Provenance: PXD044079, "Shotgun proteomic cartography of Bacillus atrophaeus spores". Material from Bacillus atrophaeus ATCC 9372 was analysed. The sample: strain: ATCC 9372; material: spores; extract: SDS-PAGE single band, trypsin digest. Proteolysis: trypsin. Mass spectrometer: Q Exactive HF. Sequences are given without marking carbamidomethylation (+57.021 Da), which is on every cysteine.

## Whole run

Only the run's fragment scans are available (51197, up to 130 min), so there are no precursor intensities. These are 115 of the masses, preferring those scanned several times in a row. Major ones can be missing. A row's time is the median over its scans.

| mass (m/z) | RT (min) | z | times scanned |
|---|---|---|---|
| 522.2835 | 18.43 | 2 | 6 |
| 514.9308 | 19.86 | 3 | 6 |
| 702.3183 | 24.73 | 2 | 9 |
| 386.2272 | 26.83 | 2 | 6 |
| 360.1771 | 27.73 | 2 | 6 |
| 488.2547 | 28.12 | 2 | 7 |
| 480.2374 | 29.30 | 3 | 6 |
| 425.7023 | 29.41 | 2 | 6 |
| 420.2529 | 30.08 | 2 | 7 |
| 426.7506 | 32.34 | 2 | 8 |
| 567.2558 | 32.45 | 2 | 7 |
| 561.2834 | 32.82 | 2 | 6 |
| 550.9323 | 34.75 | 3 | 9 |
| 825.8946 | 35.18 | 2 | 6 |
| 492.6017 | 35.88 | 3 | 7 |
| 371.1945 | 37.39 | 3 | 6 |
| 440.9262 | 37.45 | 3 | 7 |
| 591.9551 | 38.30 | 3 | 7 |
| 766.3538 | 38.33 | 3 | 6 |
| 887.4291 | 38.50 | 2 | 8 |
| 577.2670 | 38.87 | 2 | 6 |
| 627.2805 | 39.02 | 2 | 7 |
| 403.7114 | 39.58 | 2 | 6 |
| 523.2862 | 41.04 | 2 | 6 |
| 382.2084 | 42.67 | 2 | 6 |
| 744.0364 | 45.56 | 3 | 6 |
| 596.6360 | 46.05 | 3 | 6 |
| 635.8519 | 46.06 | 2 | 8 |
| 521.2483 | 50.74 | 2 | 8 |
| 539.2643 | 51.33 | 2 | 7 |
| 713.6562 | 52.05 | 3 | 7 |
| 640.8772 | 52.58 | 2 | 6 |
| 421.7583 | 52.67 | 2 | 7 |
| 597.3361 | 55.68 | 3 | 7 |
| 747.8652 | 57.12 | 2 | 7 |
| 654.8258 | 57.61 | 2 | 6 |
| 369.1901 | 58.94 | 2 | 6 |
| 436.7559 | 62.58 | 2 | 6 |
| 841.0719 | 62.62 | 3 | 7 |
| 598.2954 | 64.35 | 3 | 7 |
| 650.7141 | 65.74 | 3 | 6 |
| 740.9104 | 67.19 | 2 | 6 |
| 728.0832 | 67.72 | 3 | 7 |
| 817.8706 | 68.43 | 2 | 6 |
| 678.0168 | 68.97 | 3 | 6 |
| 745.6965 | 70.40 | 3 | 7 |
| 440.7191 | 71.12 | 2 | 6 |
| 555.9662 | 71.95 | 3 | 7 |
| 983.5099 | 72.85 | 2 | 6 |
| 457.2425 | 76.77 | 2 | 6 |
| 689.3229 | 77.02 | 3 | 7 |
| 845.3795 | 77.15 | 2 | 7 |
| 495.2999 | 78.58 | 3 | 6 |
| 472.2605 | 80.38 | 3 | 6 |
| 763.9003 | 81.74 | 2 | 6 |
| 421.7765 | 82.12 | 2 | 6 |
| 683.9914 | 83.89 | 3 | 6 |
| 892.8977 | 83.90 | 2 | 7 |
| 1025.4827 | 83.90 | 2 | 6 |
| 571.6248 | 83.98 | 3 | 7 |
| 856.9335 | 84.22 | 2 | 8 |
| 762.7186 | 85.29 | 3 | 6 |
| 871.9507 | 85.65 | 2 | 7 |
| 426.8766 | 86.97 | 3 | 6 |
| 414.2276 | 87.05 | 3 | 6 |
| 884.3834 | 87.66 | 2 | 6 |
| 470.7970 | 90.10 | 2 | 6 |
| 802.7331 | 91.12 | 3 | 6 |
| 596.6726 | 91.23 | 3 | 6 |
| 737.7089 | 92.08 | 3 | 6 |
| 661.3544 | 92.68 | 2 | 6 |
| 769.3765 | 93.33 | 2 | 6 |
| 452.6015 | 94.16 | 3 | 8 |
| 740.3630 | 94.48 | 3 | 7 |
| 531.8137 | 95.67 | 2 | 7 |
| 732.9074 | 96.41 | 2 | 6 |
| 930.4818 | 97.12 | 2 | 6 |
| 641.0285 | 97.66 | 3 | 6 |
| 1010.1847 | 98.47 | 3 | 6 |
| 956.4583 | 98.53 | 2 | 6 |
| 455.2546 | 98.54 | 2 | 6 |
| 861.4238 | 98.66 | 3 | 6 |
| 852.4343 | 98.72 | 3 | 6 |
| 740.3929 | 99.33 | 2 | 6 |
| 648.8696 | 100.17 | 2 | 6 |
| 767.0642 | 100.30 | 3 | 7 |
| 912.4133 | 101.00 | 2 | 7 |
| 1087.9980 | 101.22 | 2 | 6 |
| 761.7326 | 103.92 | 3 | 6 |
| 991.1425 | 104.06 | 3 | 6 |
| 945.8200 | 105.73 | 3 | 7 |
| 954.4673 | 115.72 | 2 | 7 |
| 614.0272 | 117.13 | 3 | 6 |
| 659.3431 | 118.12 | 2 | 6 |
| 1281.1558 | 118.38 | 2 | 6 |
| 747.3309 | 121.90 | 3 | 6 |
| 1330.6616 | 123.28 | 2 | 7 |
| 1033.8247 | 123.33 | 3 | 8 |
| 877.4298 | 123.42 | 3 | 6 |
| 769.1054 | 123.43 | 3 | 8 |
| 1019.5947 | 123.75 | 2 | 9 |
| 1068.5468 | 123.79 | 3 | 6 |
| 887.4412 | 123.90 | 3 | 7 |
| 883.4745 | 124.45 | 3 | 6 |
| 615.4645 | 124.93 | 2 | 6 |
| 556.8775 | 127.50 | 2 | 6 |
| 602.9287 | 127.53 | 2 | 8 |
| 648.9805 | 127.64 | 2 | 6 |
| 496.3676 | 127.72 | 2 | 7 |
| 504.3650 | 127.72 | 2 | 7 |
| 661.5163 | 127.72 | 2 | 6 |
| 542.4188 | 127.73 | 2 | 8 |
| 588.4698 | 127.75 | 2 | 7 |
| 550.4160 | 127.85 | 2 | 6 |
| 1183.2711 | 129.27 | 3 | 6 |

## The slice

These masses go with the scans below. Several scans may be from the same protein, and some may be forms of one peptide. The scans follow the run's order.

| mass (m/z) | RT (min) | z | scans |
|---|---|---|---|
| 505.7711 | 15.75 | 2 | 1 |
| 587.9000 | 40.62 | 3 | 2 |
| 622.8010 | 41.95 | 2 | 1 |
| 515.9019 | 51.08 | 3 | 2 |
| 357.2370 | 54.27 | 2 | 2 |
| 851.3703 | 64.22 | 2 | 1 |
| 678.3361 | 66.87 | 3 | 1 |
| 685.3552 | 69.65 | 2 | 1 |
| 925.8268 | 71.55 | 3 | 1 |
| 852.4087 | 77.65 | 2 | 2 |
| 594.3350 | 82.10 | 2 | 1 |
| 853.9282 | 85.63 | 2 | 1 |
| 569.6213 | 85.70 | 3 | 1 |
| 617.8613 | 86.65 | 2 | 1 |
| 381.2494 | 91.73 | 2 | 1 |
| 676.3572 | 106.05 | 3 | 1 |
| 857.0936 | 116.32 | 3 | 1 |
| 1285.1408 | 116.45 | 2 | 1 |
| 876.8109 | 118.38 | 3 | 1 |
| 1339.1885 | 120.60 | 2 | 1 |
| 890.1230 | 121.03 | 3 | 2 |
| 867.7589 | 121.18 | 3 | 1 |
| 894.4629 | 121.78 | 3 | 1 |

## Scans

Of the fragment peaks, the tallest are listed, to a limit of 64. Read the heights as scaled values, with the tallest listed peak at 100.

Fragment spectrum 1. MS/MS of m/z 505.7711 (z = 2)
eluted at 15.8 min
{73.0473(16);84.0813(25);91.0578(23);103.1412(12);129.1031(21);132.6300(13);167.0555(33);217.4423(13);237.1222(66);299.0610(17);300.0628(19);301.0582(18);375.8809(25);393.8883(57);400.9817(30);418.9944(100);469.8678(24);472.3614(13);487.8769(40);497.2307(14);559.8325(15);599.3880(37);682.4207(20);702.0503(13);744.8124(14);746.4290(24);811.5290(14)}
Candidate peptides: no confident match

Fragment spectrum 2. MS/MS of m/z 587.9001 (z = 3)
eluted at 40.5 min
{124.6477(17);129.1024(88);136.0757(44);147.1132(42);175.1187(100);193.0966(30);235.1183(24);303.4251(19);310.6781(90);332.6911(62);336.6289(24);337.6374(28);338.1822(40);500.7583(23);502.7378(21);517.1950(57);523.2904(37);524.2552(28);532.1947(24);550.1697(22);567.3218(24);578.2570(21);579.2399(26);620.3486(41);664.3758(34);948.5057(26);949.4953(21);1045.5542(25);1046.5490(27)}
Candidate peptides: unidentified

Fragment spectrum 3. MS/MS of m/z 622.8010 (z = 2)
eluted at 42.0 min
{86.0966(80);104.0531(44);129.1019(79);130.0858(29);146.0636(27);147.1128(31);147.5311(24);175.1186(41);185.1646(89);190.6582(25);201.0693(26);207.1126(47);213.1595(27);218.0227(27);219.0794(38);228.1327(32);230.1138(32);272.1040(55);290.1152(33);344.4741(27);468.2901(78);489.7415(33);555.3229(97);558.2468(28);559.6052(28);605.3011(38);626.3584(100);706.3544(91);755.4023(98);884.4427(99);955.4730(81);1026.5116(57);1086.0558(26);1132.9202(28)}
Candidate peptides:
- MSAAEEASPPVR (99%)
Source protein: Morphogenetic spore protein (Stage VI sporulation) (BATR1942_11825, A0ABN3ZAX3)
Fragment assignments:
626.3584,y6
884.4427,y8
755.4023,y7
555.3229,y5
955.4730,y9
468.2901,y4
1026.5116,y10
272.1040,b3-18
104.0531,Imm-M
175.1186,y1
219.0794,b2
290.1152,b3
230.1138,SAA internal
201.0693,b2-18

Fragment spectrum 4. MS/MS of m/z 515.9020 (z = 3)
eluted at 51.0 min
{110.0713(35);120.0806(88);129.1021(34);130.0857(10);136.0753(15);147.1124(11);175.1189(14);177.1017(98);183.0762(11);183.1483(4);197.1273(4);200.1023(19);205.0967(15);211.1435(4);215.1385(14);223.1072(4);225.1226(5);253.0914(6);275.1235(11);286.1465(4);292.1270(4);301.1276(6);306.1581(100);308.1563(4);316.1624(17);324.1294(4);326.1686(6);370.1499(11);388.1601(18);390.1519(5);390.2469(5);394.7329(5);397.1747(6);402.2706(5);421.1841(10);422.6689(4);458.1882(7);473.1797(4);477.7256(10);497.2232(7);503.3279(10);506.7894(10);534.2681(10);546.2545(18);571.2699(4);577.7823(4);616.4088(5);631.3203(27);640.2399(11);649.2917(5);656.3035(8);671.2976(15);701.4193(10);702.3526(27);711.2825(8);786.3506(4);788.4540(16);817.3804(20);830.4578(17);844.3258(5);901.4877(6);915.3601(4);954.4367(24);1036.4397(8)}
Candidate peptides:
- GFSYHHDAPLDMR (99%)
Source protein: Ribosomal RNA small subunit methyltransferase H (mraW, A0ABM5LVV4)
Fragment assignments:
306.1581,y2
177.1017,a2
120.0806,Imm-F
110.0713,Imm-H
631.3203,y5
702.3526,y6
954.4367,y8
817.3804,y7
388.1601,SYH internal
546.2545,y9(2+)
316.1624,y5(2+)
205.0967,b2
136.0753,Imm-Y
671.2976,y11(2+)
175.1189,y1
275.1235,HH internal
370.1499,SYH-18 internal
421.1841,y3
477.7256,y8(2+)
534.2681,y4
458.1882,b8(2+)
326.1686,PLD internal
301.1276,YH internal
253.0914,HD internal
390.1519,HHD internal
844.3258,b7
183.1483,PL-28 internal
211.1435,PL internal
292.1270,b3
915.3601,b8
324.1294,HDA internal
422.6689,b7(2+)

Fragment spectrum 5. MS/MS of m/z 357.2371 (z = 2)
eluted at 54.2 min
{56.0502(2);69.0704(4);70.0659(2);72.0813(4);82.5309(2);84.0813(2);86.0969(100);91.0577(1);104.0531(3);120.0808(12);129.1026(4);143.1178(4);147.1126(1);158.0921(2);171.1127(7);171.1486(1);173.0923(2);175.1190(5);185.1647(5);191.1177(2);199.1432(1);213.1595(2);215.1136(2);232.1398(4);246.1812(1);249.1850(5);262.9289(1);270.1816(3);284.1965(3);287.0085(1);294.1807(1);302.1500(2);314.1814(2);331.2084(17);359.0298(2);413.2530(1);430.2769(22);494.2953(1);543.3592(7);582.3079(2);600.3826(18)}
Candidate peptides:
- IGIVVGR (99%)
Source protein: 6,7-dimethyl-8-ribityllumazine synthase (ribH, A0ABM5LYD6)
Fragment assignments:
86.0969,Imm-L/I
430.2769,y4
600.3826,y6
331.2084,y3
543.3592,y5
171.1127,b2
175.1190,y1
185.1647,IV-28 internal
143.1178,a2
232.1398,y2
72.0813,Imm-V
270.1816,GIV internal
284.1965,b3
215.1136,y2-17
314.1814,y3-17
213.1595,IV internal
158.0921,y1-17
199.1432,VV internal
171.1486,VV-28 internal
413.2530,y4-17

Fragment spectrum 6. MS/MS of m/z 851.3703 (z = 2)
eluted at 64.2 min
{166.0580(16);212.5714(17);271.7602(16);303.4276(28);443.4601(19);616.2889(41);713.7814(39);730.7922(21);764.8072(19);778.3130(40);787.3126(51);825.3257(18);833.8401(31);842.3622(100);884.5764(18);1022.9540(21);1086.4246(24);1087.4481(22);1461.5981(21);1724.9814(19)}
Candidate peptides: unknown

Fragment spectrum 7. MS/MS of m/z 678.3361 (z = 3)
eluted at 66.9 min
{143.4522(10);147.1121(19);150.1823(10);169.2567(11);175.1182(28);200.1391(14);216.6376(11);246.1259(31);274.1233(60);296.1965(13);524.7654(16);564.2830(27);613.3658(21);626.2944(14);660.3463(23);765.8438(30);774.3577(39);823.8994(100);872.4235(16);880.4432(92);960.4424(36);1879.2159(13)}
Candidate peptides:
- ICIVQQQDTIDRVCER (90%)
Source protein: Morphogenetic spore protein (Stage VI sporulation) (BATR1942_11825, A0ABN3ZAX3)
Fragment assignments:
823.8994,y13(2+)
880.4432,y14(2+)
274.1233,b2
774.3577,y12(2+)
960.4424,y15(2+)
246.1259,a2
765.8438,y12-17(2+)
175.1182,y1
524.7654,y8(2+)

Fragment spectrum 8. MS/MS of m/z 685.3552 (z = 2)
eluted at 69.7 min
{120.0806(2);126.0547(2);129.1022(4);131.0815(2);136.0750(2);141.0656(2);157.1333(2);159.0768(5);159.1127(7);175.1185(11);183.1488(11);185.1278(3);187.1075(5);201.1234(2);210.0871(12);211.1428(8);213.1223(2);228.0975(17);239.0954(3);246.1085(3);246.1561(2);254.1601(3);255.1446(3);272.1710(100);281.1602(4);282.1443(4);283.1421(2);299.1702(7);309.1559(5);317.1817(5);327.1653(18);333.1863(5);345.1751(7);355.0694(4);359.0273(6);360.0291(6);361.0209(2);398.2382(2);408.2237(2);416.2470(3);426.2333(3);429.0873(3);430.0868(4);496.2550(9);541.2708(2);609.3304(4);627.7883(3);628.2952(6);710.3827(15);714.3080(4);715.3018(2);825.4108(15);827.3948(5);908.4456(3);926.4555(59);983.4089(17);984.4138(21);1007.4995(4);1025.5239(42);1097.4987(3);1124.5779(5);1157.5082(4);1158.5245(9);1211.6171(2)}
Candidate peptides:
- GTSVVTDTIYSAR (99%)
Source protein: UDP-N-acetylglucosamine 1-carboxyvinyltransferase (murA, A0ABM5M284)
Fragment assignments:
926.4555,y8
1025.5239,y9
327.1653,b4-18
228.0975,b3-18
710.3827,y6
825.4108,y7
175.1185,y1
496.2550,y4
159.1127,SV-28 internal
345.1751,b4
187.1075,SV internal
333.1863,y3
159.0768,b2
1124.5779,y10
317.1817,a4
609.3304,y5
1007.4995,y9-18
426.2333,b5-18
908.4456,y8-18
246.1085,b3
201.1234,VT internal
131.0815,a2
141.0656,b2-18
246.1561,y2
1211.6171,y11
136.0750,Imm-Y

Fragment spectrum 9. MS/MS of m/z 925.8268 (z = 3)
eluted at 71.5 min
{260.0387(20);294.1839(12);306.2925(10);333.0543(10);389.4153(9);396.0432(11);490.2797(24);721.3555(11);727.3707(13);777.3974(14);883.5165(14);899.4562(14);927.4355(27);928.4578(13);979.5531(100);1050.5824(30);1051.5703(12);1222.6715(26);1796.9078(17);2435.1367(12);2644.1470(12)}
Candidate peptides:
- LRQEAEAEKQAGEITAAPPVPETALR (60%)
Source protein: Morphogenetic spore protein (Stage VI sporulation) (BATR1942_11825, A0ABN3ZAX3), if the peptide is right
Fragment assignments:
979.5531,y9
1050.5824,y10
1222.6715,y12
490.2797,y9(2+)
1796.9078,b17
777.3974,b14(2+)
727.3707,b6

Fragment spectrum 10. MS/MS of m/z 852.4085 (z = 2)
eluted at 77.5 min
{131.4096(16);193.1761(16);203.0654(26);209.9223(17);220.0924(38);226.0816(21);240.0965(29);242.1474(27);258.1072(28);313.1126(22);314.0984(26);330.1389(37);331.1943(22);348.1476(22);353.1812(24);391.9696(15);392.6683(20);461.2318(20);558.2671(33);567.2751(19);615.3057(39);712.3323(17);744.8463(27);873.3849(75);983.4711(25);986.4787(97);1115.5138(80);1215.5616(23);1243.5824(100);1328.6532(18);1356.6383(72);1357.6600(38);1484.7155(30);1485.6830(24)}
Candidate peptides:
- ERLTDEEIEQLQNS (99%)
Source protein: UDP-N-acetylglucosamine 1-carboxyvinyltransferase (murA, A0ABM5M284)
Fragment assignments:
1243.5824,b10
986.4787,b8
1115.5138,b9
873.3849,b7
1356.6383,b11
615.3057,b5
220.0924,y2
330.1389,y3-18
558.2671,b9(2+)
1484.7155,b12
240.0965,EQ-18 internal
258.1072,EQ internal
242.1474,QL internal
203.0654,y2-17
348.1476,y3
461.2318,y4
1328.6532,a11

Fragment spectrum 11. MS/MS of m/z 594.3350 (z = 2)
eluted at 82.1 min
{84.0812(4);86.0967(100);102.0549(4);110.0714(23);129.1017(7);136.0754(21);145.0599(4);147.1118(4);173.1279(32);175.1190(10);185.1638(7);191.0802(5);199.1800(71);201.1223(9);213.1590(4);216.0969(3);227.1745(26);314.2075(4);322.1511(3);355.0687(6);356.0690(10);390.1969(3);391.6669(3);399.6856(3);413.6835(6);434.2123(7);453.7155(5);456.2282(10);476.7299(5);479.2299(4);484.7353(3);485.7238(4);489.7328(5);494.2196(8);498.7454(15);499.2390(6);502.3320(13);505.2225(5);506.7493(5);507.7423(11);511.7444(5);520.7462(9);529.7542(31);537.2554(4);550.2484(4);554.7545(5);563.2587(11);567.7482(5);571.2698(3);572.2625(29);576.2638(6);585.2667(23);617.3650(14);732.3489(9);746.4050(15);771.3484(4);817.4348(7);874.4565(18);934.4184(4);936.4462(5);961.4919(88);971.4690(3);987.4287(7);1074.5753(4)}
Candidate peptides:
- LLSGAEDTLLR (99%)
Source protein: 6,7-dimethyl-8-ribityllumazine synthase (ribH, A0ABM5LYD6)
Fragment assignments:
86.0967,Imm-L/I
961.4919,y9
199.1800,a2
173.1279,LS-28 internal
227.1745,b2
874.4565,y8
746.4050,y6
617.3650,y5
502.3320,y4
175.1190,y1
201.1223,LS internal
817.4348,y7
145.0599,SG internal
102.0549,Imm-E
314.2075,b3
1074.5753,y10
216.0969,SGA internal

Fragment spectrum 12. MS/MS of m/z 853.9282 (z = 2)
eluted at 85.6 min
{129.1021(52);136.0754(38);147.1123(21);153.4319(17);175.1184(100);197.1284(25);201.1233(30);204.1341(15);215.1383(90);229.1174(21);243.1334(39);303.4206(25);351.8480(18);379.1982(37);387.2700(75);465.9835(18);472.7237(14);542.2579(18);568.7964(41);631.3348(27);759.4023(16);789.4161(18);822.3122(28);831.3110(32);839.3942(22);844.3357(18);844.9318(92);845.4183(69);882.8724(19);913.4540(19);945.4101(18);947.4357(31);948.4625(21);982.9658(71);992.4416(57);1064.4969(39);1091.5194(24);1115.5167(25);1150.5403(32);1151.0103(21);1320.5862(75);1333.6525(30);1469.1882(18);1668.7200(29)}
Candidate peptides:
- EVVNEWRYEDLVR (99%)
Source protein: Ribosomal RNA small subunit methyltransferase H (mraW, A0ABM5LVV4)
Fragment assignments:
175.1184,y1
844.9318,precursor-18(2+)
387.2700,y3
1320.5862,b10
845.4183,precursor-17(2+)
568.7964,y8(2+)
136.0754,Imm-Y
201.1233,a2
631.3348,y5
229.1174,b2
913.4540,b7
789.4161,y12(2+)

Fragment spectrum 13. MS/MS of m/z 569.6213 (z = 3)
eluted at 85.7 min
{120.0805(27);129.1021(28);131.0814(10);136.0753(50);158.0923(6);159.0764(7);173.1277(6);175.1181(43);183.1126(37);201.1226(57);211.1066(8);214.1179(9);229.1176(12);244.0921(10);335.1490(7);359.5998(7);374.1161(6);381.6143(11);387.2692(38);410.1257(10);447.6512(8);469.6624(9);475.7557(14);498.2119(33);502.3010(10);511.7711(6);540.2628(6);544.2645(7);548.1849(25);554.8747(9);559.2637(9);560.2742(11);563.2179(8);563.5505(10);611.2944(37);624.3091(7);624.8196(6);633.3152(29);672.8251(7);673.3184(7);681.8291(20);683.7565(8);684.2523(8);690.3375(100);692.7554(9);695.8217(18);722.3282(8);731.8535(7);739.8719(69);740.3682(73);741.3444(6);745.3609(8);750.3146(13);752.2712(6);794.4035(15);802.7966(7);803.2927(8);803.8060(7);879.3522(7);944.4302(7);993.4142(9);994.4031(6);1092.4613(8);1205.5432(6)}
The same neutral mass as scan 12, at another charge and at about the same time. Shared peaks include scan 12's b2, y1 and y3.
Candidate peptides:
- EVVNEWRYEDLVR (99%)
Source protein: Ribosomal RNA small subunit methyltransferase H (mraW, A0ABM5LVV4)
Fragment assignments:
690.3375,y10(2+)
740.3682,y11(2+) iso1
739.8719,y11(2+)
201.1226,a2
136.0753,Imm-Y
175.1181,y1
387.2692,y3
633.3152,y9(2+)
681.8291,y10-17(2+)
794.4035,y6
475.7557,y7(2+)
229.1176,b2
502.3010,y4
244.0921,NE internal
214.1179,VN internal
211.1066,b2-18
624.3091,y9-18(2+)
158.0923,y1-17

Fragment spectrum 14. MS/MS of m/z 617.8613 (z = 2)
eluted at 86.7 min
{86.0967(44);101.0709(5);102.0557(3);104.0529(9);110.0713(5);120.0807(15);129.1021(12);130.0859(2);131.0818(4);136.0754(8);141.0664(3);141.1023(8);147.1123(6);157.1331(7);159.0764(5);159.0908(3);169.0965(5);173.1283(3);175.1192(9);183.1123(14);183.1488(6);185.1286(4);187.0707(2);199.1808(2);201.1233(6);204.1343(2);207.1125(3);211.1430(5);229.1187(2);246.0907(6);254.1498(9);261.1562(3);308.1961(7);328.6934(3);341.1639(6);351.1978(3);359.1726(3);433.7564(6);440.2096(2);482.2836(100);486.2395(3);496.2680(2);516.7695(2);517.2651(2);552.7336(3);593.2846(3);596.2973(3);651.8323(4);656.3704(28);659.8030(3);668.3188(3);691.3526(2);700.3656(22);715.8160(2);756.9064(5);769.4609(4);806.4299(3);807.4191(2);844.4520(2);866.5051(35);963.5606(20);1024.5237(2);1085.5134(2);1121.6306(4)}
Candidate peptides:
- ISAPPLPEAALR (99%)
Source protein: Morphogenetic spore protein (Stage VI sporulation) (BATR1942_11825, A0ABN3ZAX3)
Fragment assignments:
482.2836,y9(2+)
86.0967,Imm-L/I
866.5051,y8
656.3704,y6
963.5606,y9
183.1123,b2-18
254.1498,b3-18
175.1192,y1
141.1023,AP-28 internal
157.1331,AL-28 internal
308.1961,PPL internal
433.7564,y8(2+)
183.1488,PL-28 internal
201.1233,b2
169.0965,AP internal
211.1430,PL internal
159.0764,SA internal
131.0818,SA-28 internal
769.4609,y7
185.1286,AL internal
1121.6306,y11
141.0664,SA-18 internal
173.1283,a2
102.0557,Imm-E
351.1978,b4-18
328.6934,y6(2+)

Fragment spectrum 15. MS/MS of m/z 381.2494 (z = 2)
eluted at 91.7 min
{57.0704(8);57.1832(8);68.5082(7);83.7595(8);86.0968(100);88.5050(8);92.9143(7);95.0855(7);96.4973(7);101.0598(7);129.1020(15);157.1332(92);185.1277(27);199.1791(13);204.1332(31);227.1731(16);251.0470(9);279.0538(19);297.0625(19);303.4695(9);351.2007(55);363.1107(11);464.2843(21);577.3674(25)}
Candidate peptides:
- ALLLFGK (99%)
Source protein: Phosphatidylglycerol lysyltransferase (mprF, A0ABN3Z7J1)
Fragment assignments:
86.0968,Imm-L/I
157.1332,a2
351.2007,y3
204.1332,y2
185.1277,b2
577.3674,y5
464.2843,y4
227.1731,LL internal
129.1020,y1-18
199.1791,LL-28 internal

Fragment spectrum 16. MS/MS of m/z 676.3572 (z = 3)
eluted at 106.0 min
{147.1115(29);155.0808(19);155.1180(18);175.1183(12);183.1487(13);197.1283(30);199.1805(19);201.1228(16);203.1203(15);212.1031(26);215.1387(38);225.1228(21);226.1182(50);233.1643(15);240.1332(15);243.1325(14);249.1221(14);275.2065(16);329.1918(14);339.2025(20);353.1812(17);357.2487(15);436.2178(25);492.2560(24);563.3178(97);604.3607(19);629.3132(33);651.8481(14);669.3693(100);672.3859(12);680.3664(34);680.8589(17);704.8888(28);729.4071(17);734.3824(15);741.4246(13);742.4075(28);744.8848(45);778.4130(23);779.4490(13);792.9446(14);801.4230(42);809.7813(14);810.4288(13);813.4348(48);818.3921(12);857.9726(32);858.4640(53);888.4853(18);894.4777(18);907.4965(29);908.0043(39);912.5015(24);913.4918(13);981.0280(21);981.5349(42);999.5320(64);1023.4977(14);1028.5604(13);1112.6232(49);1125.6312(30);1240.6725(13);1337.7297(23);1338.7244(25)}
Candidate peptides:
- ELQTFAPQLSVALHYGPR (90%)
Source protein: ATP-binding SNF2 helicase or protein kinase (BATR1942_16070, A0ABM5M250)
Fragment assignments:
669.3693,y12(2+)
999.5320,y9
1112.6232,y10
813.4348,y7
981.5349,y9-18
215.1387,a2
629.3132,y5
742.4075,y6
704.8888,y13(2+)
1338.7244,y12 iso1
912.5015,y8
492.2560,y4
1337.7297,y12
778.4130,y14(2+)
225.1228,b2-18
339.2025,PQL internal
353.1812,b3-18
329.1918,y3
243.1325,b2
1240.6725,y11
175.1183,y1

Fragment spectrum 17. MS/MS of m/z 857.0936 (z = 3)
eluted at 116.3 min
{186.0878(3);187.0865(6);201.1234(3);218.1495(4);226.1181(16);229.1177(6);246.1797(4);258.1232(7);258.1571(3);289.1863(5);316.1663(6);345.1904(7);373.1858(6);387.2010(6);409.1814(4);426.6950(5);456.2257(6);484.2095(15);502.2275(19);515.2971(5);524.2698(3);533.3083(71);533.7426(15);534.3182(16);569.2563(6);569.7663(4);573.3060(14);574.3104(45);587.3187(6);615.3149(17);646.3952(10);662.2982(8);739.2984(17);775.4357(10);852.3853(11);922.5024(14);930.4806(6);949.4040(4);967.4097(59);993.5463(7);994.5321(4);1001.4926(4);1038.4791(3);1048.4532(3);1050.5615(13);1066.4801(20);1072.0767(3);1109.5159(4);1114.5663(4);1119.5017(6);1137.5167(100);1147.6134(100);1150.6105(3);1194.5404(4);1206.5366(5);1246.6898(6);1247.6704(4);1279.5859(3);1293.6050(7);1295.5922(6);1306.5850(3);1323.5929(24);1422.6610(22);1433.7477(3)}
Candidate peptides:
- HGVDTNDIDVAWVPGAFEIPFAAK (99%)
Source protein: 6,7-dimethyl-8-ribityllumazine synthase (ribH, A0ABM5LYD6)
Fragment assignments:
1137.5167,b11
1147.6134,y11
533.3083,y5
967.4097,b9
574.3104,y11(2+)
1323.5929,b12
1422.6610,b13
1066.4801,b10
502.2275,PGAFE internal
739.2984,b7
615.3149,PGAFEI internal
226.1181,PGA internal
533.7426,b10(2+)
484.2095,b9(2+)
922.5024,y8
1050.5615,y10
852.3853,b8
646.3952,y6
775.4357,y7
662.2982,b12(2+)
993.5463,y9
258.1232,AW internal
1246.6898,y12
316.1663,PFA internal
373.1858,PGAF internal
229.1177,DI internal
1119.5017,b11-18
569.2563,b11(2+)
1295.5922,a12
387.2010,PFAA internal
426.6950,b8(2+)
289.1863,y3
218.1495,y2
949.4040,b9-18
1109.5159,a11
409.1814,b4
1038.4791,a10
201.1234,y2-17

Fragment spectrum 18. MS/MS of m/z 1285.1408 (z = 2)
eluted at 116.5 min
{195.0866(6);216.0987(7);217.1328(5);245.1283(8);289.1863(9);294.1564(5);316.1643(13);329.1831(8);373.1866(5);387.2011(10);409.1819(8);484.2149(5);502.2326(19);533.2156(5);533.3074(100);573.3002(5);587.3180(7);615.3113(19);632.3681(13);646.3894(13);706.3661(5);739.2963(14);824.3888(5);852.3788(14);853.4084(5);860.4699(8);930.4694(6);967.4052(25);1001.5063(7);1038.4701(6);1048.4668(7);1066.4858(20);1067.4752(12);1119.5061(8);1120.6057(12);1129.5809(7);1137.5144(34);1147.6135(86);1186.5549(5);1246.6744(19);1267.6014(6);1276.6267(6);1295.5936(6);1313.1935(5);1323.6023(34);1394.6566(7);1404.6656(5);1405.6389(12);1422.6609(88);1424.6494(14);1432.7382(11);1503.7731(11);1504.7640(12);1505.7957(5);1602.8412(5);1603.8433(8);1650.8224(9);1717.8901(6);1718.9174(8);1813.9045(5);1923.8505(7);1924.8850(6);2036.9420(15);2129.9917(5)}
Same neutral mass as scan 17, at another charge and at about the same time. The peaks in common include that scan's b11, b12, b13, y3, y5, y6, y11 and y12.
Candidate peptides:
- HGVDTNDIDVAWVPGAFEIPFAAK (99%)
Source protein: 6,7-dimethyl-8-ribityllumazine synthase (ribH, A0ABM5LYD6)
Fragment assignments:
533.3074,y5
1422.6609,b13
1147.6135,y11
1323.6023,b12
1137.5144,b11
967.4052,b9
1066.4858,b10
1246.6744,y12
615.3113,PGAFEI internal
2036.9420,b19
739.2963,b7
852.3788,b8
646.3894,y6
316.1643,PFA internal
1504.7640,y14 iso1
1405.6389,b13-17
1432.7382,y13
1503.7731,y14
387.2011,PFAA internal
289.1863,y3
245.1283,PF internal
1119.5061,b11-18
1603.8433,y15 iso1
409.1819,b4
1048.4668,b10-18
1923.8505,b18
1394.6566,a13
216.0987,TN internal
195.0866,b2
1295.5936,a12
1717.8901,y16
1276.6267,precursor-17(2+)
1404.6656,b13-18
824.3888,b16(2+)
294.1564,b3
1602.8412,y15
217.1328,PF-28 internal
373.1866,PGAF internal

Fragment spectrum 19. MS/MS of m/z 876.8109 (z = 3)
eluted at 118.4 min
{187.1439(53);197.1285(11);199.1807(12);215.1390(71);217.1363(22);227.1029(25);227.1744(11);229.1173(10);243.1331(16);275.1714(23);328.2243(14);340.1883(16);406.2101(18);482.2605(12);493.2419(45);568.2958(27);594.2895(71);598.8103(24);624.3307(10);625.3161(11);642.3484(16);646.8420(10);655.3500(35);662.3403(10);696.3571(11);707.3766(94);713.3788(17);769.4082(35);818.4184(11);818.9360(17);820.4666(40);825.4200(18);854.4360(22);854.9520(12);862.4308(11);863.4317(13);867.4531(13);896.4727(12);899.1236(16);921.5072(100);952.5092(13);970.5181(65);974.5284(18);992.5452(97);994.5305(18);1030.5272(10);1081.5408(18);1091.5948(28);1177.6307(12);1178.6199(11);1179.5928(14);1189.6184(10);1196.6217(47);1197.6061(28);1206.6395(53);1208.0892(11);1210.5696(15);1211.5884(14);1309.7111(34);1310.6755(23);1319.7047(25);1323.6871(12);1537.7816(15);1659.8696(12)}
Candidate peptides:
- TLIENAAKEPEIIDVATLLTSMGAK (99%)
Source protein: UDP-N-acetylglucosamine 1-carboxyvinyltransferase (murA, A0ABM5M284)
Fragment assignments:
921.5072,y9
992.5452,y10
707.3766,y7
594.2895,y6
215.1390,b2
970.5181,b9
187.1439,a2
1206.6395,y12
1196.6217,b11
493.2419,y5
820.4666,y8
655.3500,b12(2+)
769.4082,b14(2+)
1309.7111,b12
1091.5948,y11
1197.6061,b23-17(2+)
568.2958,PEIID internal
227.1029,EP internal
1319.7047,y13
598.8103,b11(2+)
275.1714,y3
406.2101,y4
974.5284,y10-18
713.3788,b7
818.9360,b15(2+)
340.1883,PEI internal
642.3484,b6
243.1331,IE internal
1537.7816,b14
328.2243,b3
1179.5928,b11-17
952.5092,b9-18
199.1807,LI-28 internal
896.4727,b17-17(2+)
1177.6307,b22(2+)
1178.6199,b11-18
227.1744,LI internal
696.3571,b7-17
197.1285,b2-18
625.3161,b6-17
624.3307,b6-18
229.1173,ID internal
646.8420,b12-17(2+)
1189.6184,y12-17

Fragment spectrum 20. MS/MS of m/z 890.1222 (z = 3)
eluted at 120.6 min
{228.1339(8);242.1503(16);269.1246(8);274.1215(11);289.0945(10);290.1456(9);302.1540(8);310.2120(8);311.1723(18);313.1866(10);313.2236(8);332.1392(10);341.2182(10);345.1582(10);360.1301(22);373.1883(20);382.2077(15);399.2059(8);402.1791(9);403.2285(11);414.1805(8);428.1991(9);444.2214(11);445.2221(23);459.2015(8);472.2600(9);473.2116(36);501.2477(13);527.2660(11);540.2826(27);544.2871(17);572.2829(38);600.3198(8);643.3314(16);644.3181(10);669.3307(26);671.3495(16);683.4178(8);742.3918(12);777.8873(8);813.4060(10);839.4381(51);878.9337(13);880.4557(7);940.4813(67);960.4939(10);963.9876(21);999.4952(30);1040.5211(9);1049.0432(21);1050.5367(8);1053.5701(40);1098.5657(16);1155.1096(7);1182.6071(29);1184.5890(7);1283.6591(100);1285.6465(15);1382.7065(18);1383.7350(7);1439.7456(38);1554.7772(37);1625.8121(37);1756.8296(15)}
Candidate peptides:
- AGACLVVAGLMADGVTEITGLEHLDR (99%)
Source protein: UDP-N-acetylglucosamine 1-carboxyvinyltransferase (murA, A0ABM5M284)
Fragment assignments:
1283.6591,y11
940.4813,y8
839.4381,y7
1053.5701,y9
1439.7456,y13
572.2829,b6
1554.7772,y14
1625.8121,y15
473.2116,b5
999.4952,y19(2+)
1182.6071,y10
540.2826,y4
669.3307,y5
445.2221,a5
360.1301,b4
963.9876,y18(2+)
1049.0432,y20(2+)
373.1883,CLV internal
1382.7065,y12
544.2871,a6
671.3495,b7
242.1503,AGL internal
1098.5657,y21(2+)
1756.8296,y16
878.9337,y16(2+)
742.3918,b8
403.2285,y3
274.1215,CL internal
332.1392,a4
289.0945,GAC internal
813.4060,y15(2+)
341.2182,VAGL internal
345.1582,ACL internal
472.2600,CLVV internal
402.1791,GACL internal
1040.5211,y20-17(2+)
290.1456,y2
228.1339,VAG internal
777.8873,y14(2+)
302.1540,GLM internal
1155.1096,y22(2+)

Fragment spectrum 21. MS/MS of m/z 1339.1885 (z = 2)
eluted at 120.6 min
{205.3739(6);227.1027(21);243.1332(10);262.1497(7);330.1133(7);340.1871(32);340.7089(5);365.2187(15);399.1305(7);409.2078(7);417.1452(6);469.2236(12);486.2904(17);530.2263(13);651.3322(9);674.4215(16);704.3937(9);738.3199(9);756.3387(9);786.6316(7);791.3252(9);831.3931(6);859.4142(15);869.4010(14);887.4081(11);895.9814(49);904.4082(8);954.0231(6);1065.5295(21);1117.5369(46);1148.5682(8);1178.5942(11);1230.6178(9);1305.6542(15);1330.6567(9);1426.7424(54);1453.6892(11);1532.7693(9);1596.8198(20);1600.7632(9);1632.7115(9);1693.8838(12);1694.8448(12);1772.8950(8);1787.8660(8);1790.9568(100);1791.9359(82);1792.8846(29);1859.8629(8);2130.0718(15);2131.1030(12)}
Candidate peptides:
- EMSSLPELPPGLPVIPEEFEPELK (90%)
Source protein: Ribosomal RNA small subunit methyltransferase H (mraW, A0ABM5LVV4)
Fragment assignments:
1790.9568,y16
1426.7424,y12
895.9814,y16(2+)
1117.5369,y9
340.1871,LPE internal
227.1027,PE internal
486.2904,y4
859.4142,a8
365.2187,LPPG internal
869.4010,b8-18
530.2263,b5-18
1693.8838,y15
887.4081,b8
243.1332,EL internal
1330.6567,precursor-17(2+)
1230.6178,y10
330.1133,b3-18
417.1452,b4-18

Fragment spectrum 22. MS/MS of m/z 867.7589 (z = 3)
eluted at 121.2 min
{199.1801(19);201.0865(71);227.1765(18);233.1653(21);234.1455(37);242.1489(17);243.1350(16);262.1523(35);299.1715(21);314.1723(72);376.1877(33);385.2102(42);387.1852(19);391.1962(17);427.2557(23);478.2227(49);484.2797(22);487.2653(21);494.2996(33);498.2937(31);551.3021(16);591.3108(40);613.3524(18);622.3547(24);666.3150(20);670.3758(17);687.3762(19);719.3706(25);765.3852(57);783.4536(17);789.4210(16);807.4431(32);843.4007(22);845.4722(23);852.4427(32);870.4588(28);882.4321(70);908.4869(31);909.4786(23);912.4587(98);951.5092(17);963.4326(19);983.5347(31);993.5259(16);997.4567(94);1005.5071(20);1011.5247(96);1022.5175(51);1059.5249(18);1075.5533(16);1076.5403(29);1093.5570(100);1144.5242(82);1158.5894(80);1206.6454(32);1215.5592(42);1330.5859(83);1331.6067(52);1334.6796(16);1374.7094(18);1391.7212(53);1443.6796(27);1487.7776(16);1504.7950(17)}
Candidate peptides:
- VSHLNDVFVFIDAFDYQLSESR (99%)
Source protein: Morphogenetic spore protein (Stage VI sporulation) (BATR1942_11825, A0ABN3ZAX3)
Fragment assignments:
912.4587,b8
1011.5247,b9
997.4567,y8
1330.5859,y11
1144.5242,y9
1158.5894,b10
882.4321,y7
765.3852,b7
478.2227,y4
1215.5592,y10
591.3108,y5
262.1523,y2
376.1877,FID internal
1443.6796,y12
719.3706,y6
666.3150,b6
391.1962,y3
242.1489,QL internal
551.3021,b5
993.5259,b9-18
Further peaks fit a co-eluting peptide: AEIIAVGSELLLGQIANTNAQFISK, charge 3, m/z 867.49; its peaks: b2 201.0865, y2 234.1455, b3 314.1723, b4 427.2557, y4 494.2996, b5 498.2937, y5 622.3547, b9 870.4588, y8 908.4869, b10 983.5347, y10 1093.5570, y11 1206.6454, y13 1391.7212

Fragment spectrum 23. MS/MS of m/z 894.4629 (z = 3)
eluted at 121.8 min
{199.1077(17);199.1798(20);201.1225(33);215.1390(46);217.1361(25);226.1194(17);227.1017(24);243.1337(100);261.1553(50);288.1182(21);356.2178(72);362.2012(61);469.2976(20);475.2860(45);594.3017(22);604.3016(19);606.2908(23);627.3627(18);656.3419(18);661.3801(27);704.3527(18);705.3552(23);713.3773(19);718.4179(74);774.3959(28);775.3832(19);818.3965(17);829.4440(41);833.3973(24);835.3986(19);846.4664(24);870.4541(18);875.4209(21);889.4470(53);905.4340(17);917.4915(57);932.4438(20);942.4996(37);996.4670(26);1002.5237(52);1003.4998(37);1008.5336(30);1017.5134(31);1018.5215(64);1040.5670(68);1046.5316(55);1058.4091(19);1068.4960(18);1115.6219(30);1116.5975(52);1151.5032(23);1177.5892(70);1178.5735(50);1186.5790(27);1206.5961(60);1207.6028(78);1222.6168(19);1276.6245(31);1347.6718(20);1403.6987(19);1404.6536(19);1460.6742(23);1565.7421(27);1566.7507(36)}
Candidate peptides: no confident match

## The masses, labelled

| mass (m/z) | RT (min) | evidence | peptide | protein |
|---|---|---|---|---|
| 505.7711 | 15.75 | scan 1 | unknown | - |
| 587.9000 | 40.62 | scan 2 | unknown | - |
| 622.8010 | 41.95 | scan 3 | MSAAEEASPPVR | Morphogenetic spore protein (Stage VI sporulation) (A0ABN3ZAX3) |
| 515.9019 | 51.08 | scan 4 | GFSYHHDAPLDMR | mraW |
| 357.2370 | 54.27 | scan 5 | IGIVVGR | ribH |
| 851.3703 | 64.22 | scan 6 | unknown | - |
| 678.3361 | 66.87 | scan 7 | ICIVQQQDTIDRVCER | Morphogenetic spore protein (Stage VI sporulation) (A0ABN3ZAX3) |
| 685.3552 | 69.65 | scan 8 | GTSVVTDTIYSAR | murA |
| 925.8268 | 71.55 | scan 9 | LRQEAEAEKQAGEITAAPPVPETALR (uncertain) | Morphogenetic spore protein (Stage VI sporulation) (A0ABN3ZAX3), if the peptide is right |
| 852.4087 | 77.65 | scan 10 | ERLTDEEIEQLQNS | murA |
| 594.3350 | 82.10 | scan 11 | LLSGAEDTLLR | ribH |
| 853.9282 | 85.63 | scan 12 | EVVNEWRYEDLVR | mraW |
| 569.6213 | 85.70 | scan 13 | EVVNEWRYEDLVR | mraW |
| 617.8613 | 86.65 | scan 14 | ISAPPLPEAALR | Morphogenetic spore protein (Stage VI sporulation) (A0ABN3ZAX3) |
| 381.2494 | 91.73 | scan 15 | ALLLFGK | mprF |
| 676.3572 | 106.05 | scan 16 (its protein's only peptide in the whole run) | ELQTFAPQLSVALHYGPR | ATP-binding SNF2 helicase or protein kinase (A0ABM5M250) (rests on one peptide) |
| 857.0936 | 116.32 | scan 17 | HGVDTNDIDVAWVPGAFEIPFAAK | ribH |
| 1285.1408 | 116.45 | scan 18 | HGVDTNDIDVAWVPGAFEIPFAAK | ribH |
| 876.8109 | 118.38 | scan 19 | TLIENAAKEPEIIDVATLLTSMGAK | murA |
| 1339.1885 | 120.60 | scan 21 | EMSSLPELPPGLPVIPEEFEPELK | mraW |
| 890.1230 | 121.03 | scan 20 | AGACLVVAGLMADGVTEITGLEHLDR | murA |
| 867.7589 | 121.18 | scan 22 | VSHLNDVFVFIDAFDYQLSESR | Morphogenetic spore protein (Stage VI sporulation) (A0ABN3ZAX3) |
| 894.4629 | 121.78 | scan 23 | unknown | - |

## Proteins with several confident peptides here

- Scans 3, 7, 14 and 22: 4 peptides of Morphogenetic spore protein (Stage VI sporulation) (BATR1942_11825, A0ABN3ZAX3). These scans cover residues 102-123, 361-372, 604-615 and 810-825 of its 861 residues. Scan 9 may belong here too.
- Scans 4, 12, 13 and 21: 3 peptides of Ribosomal RNA small subunit methyltransferase H (mraW, A0ABM5LVV4). These scans cover residues 114-126, 137-149 and 256-279 of its 311 residues.
- Scans 5, 11, 17 and 18: 3 peptides of 6,7-dimethyl-8-ribityllumazine synthase (ribH, A0ABM5LYD6). These scans cover residues 15-21 and 30-64 of its 154 residues.
- Scans 8, 10, 19 and 20: 4 peptides of UDP-N-acetylglucosamine 1-carboxyvinyltransferase (murA, A0ABM5M284). These scans cover residues 180-204, 319-331, 372-397 and 416-429 of its 429 residues.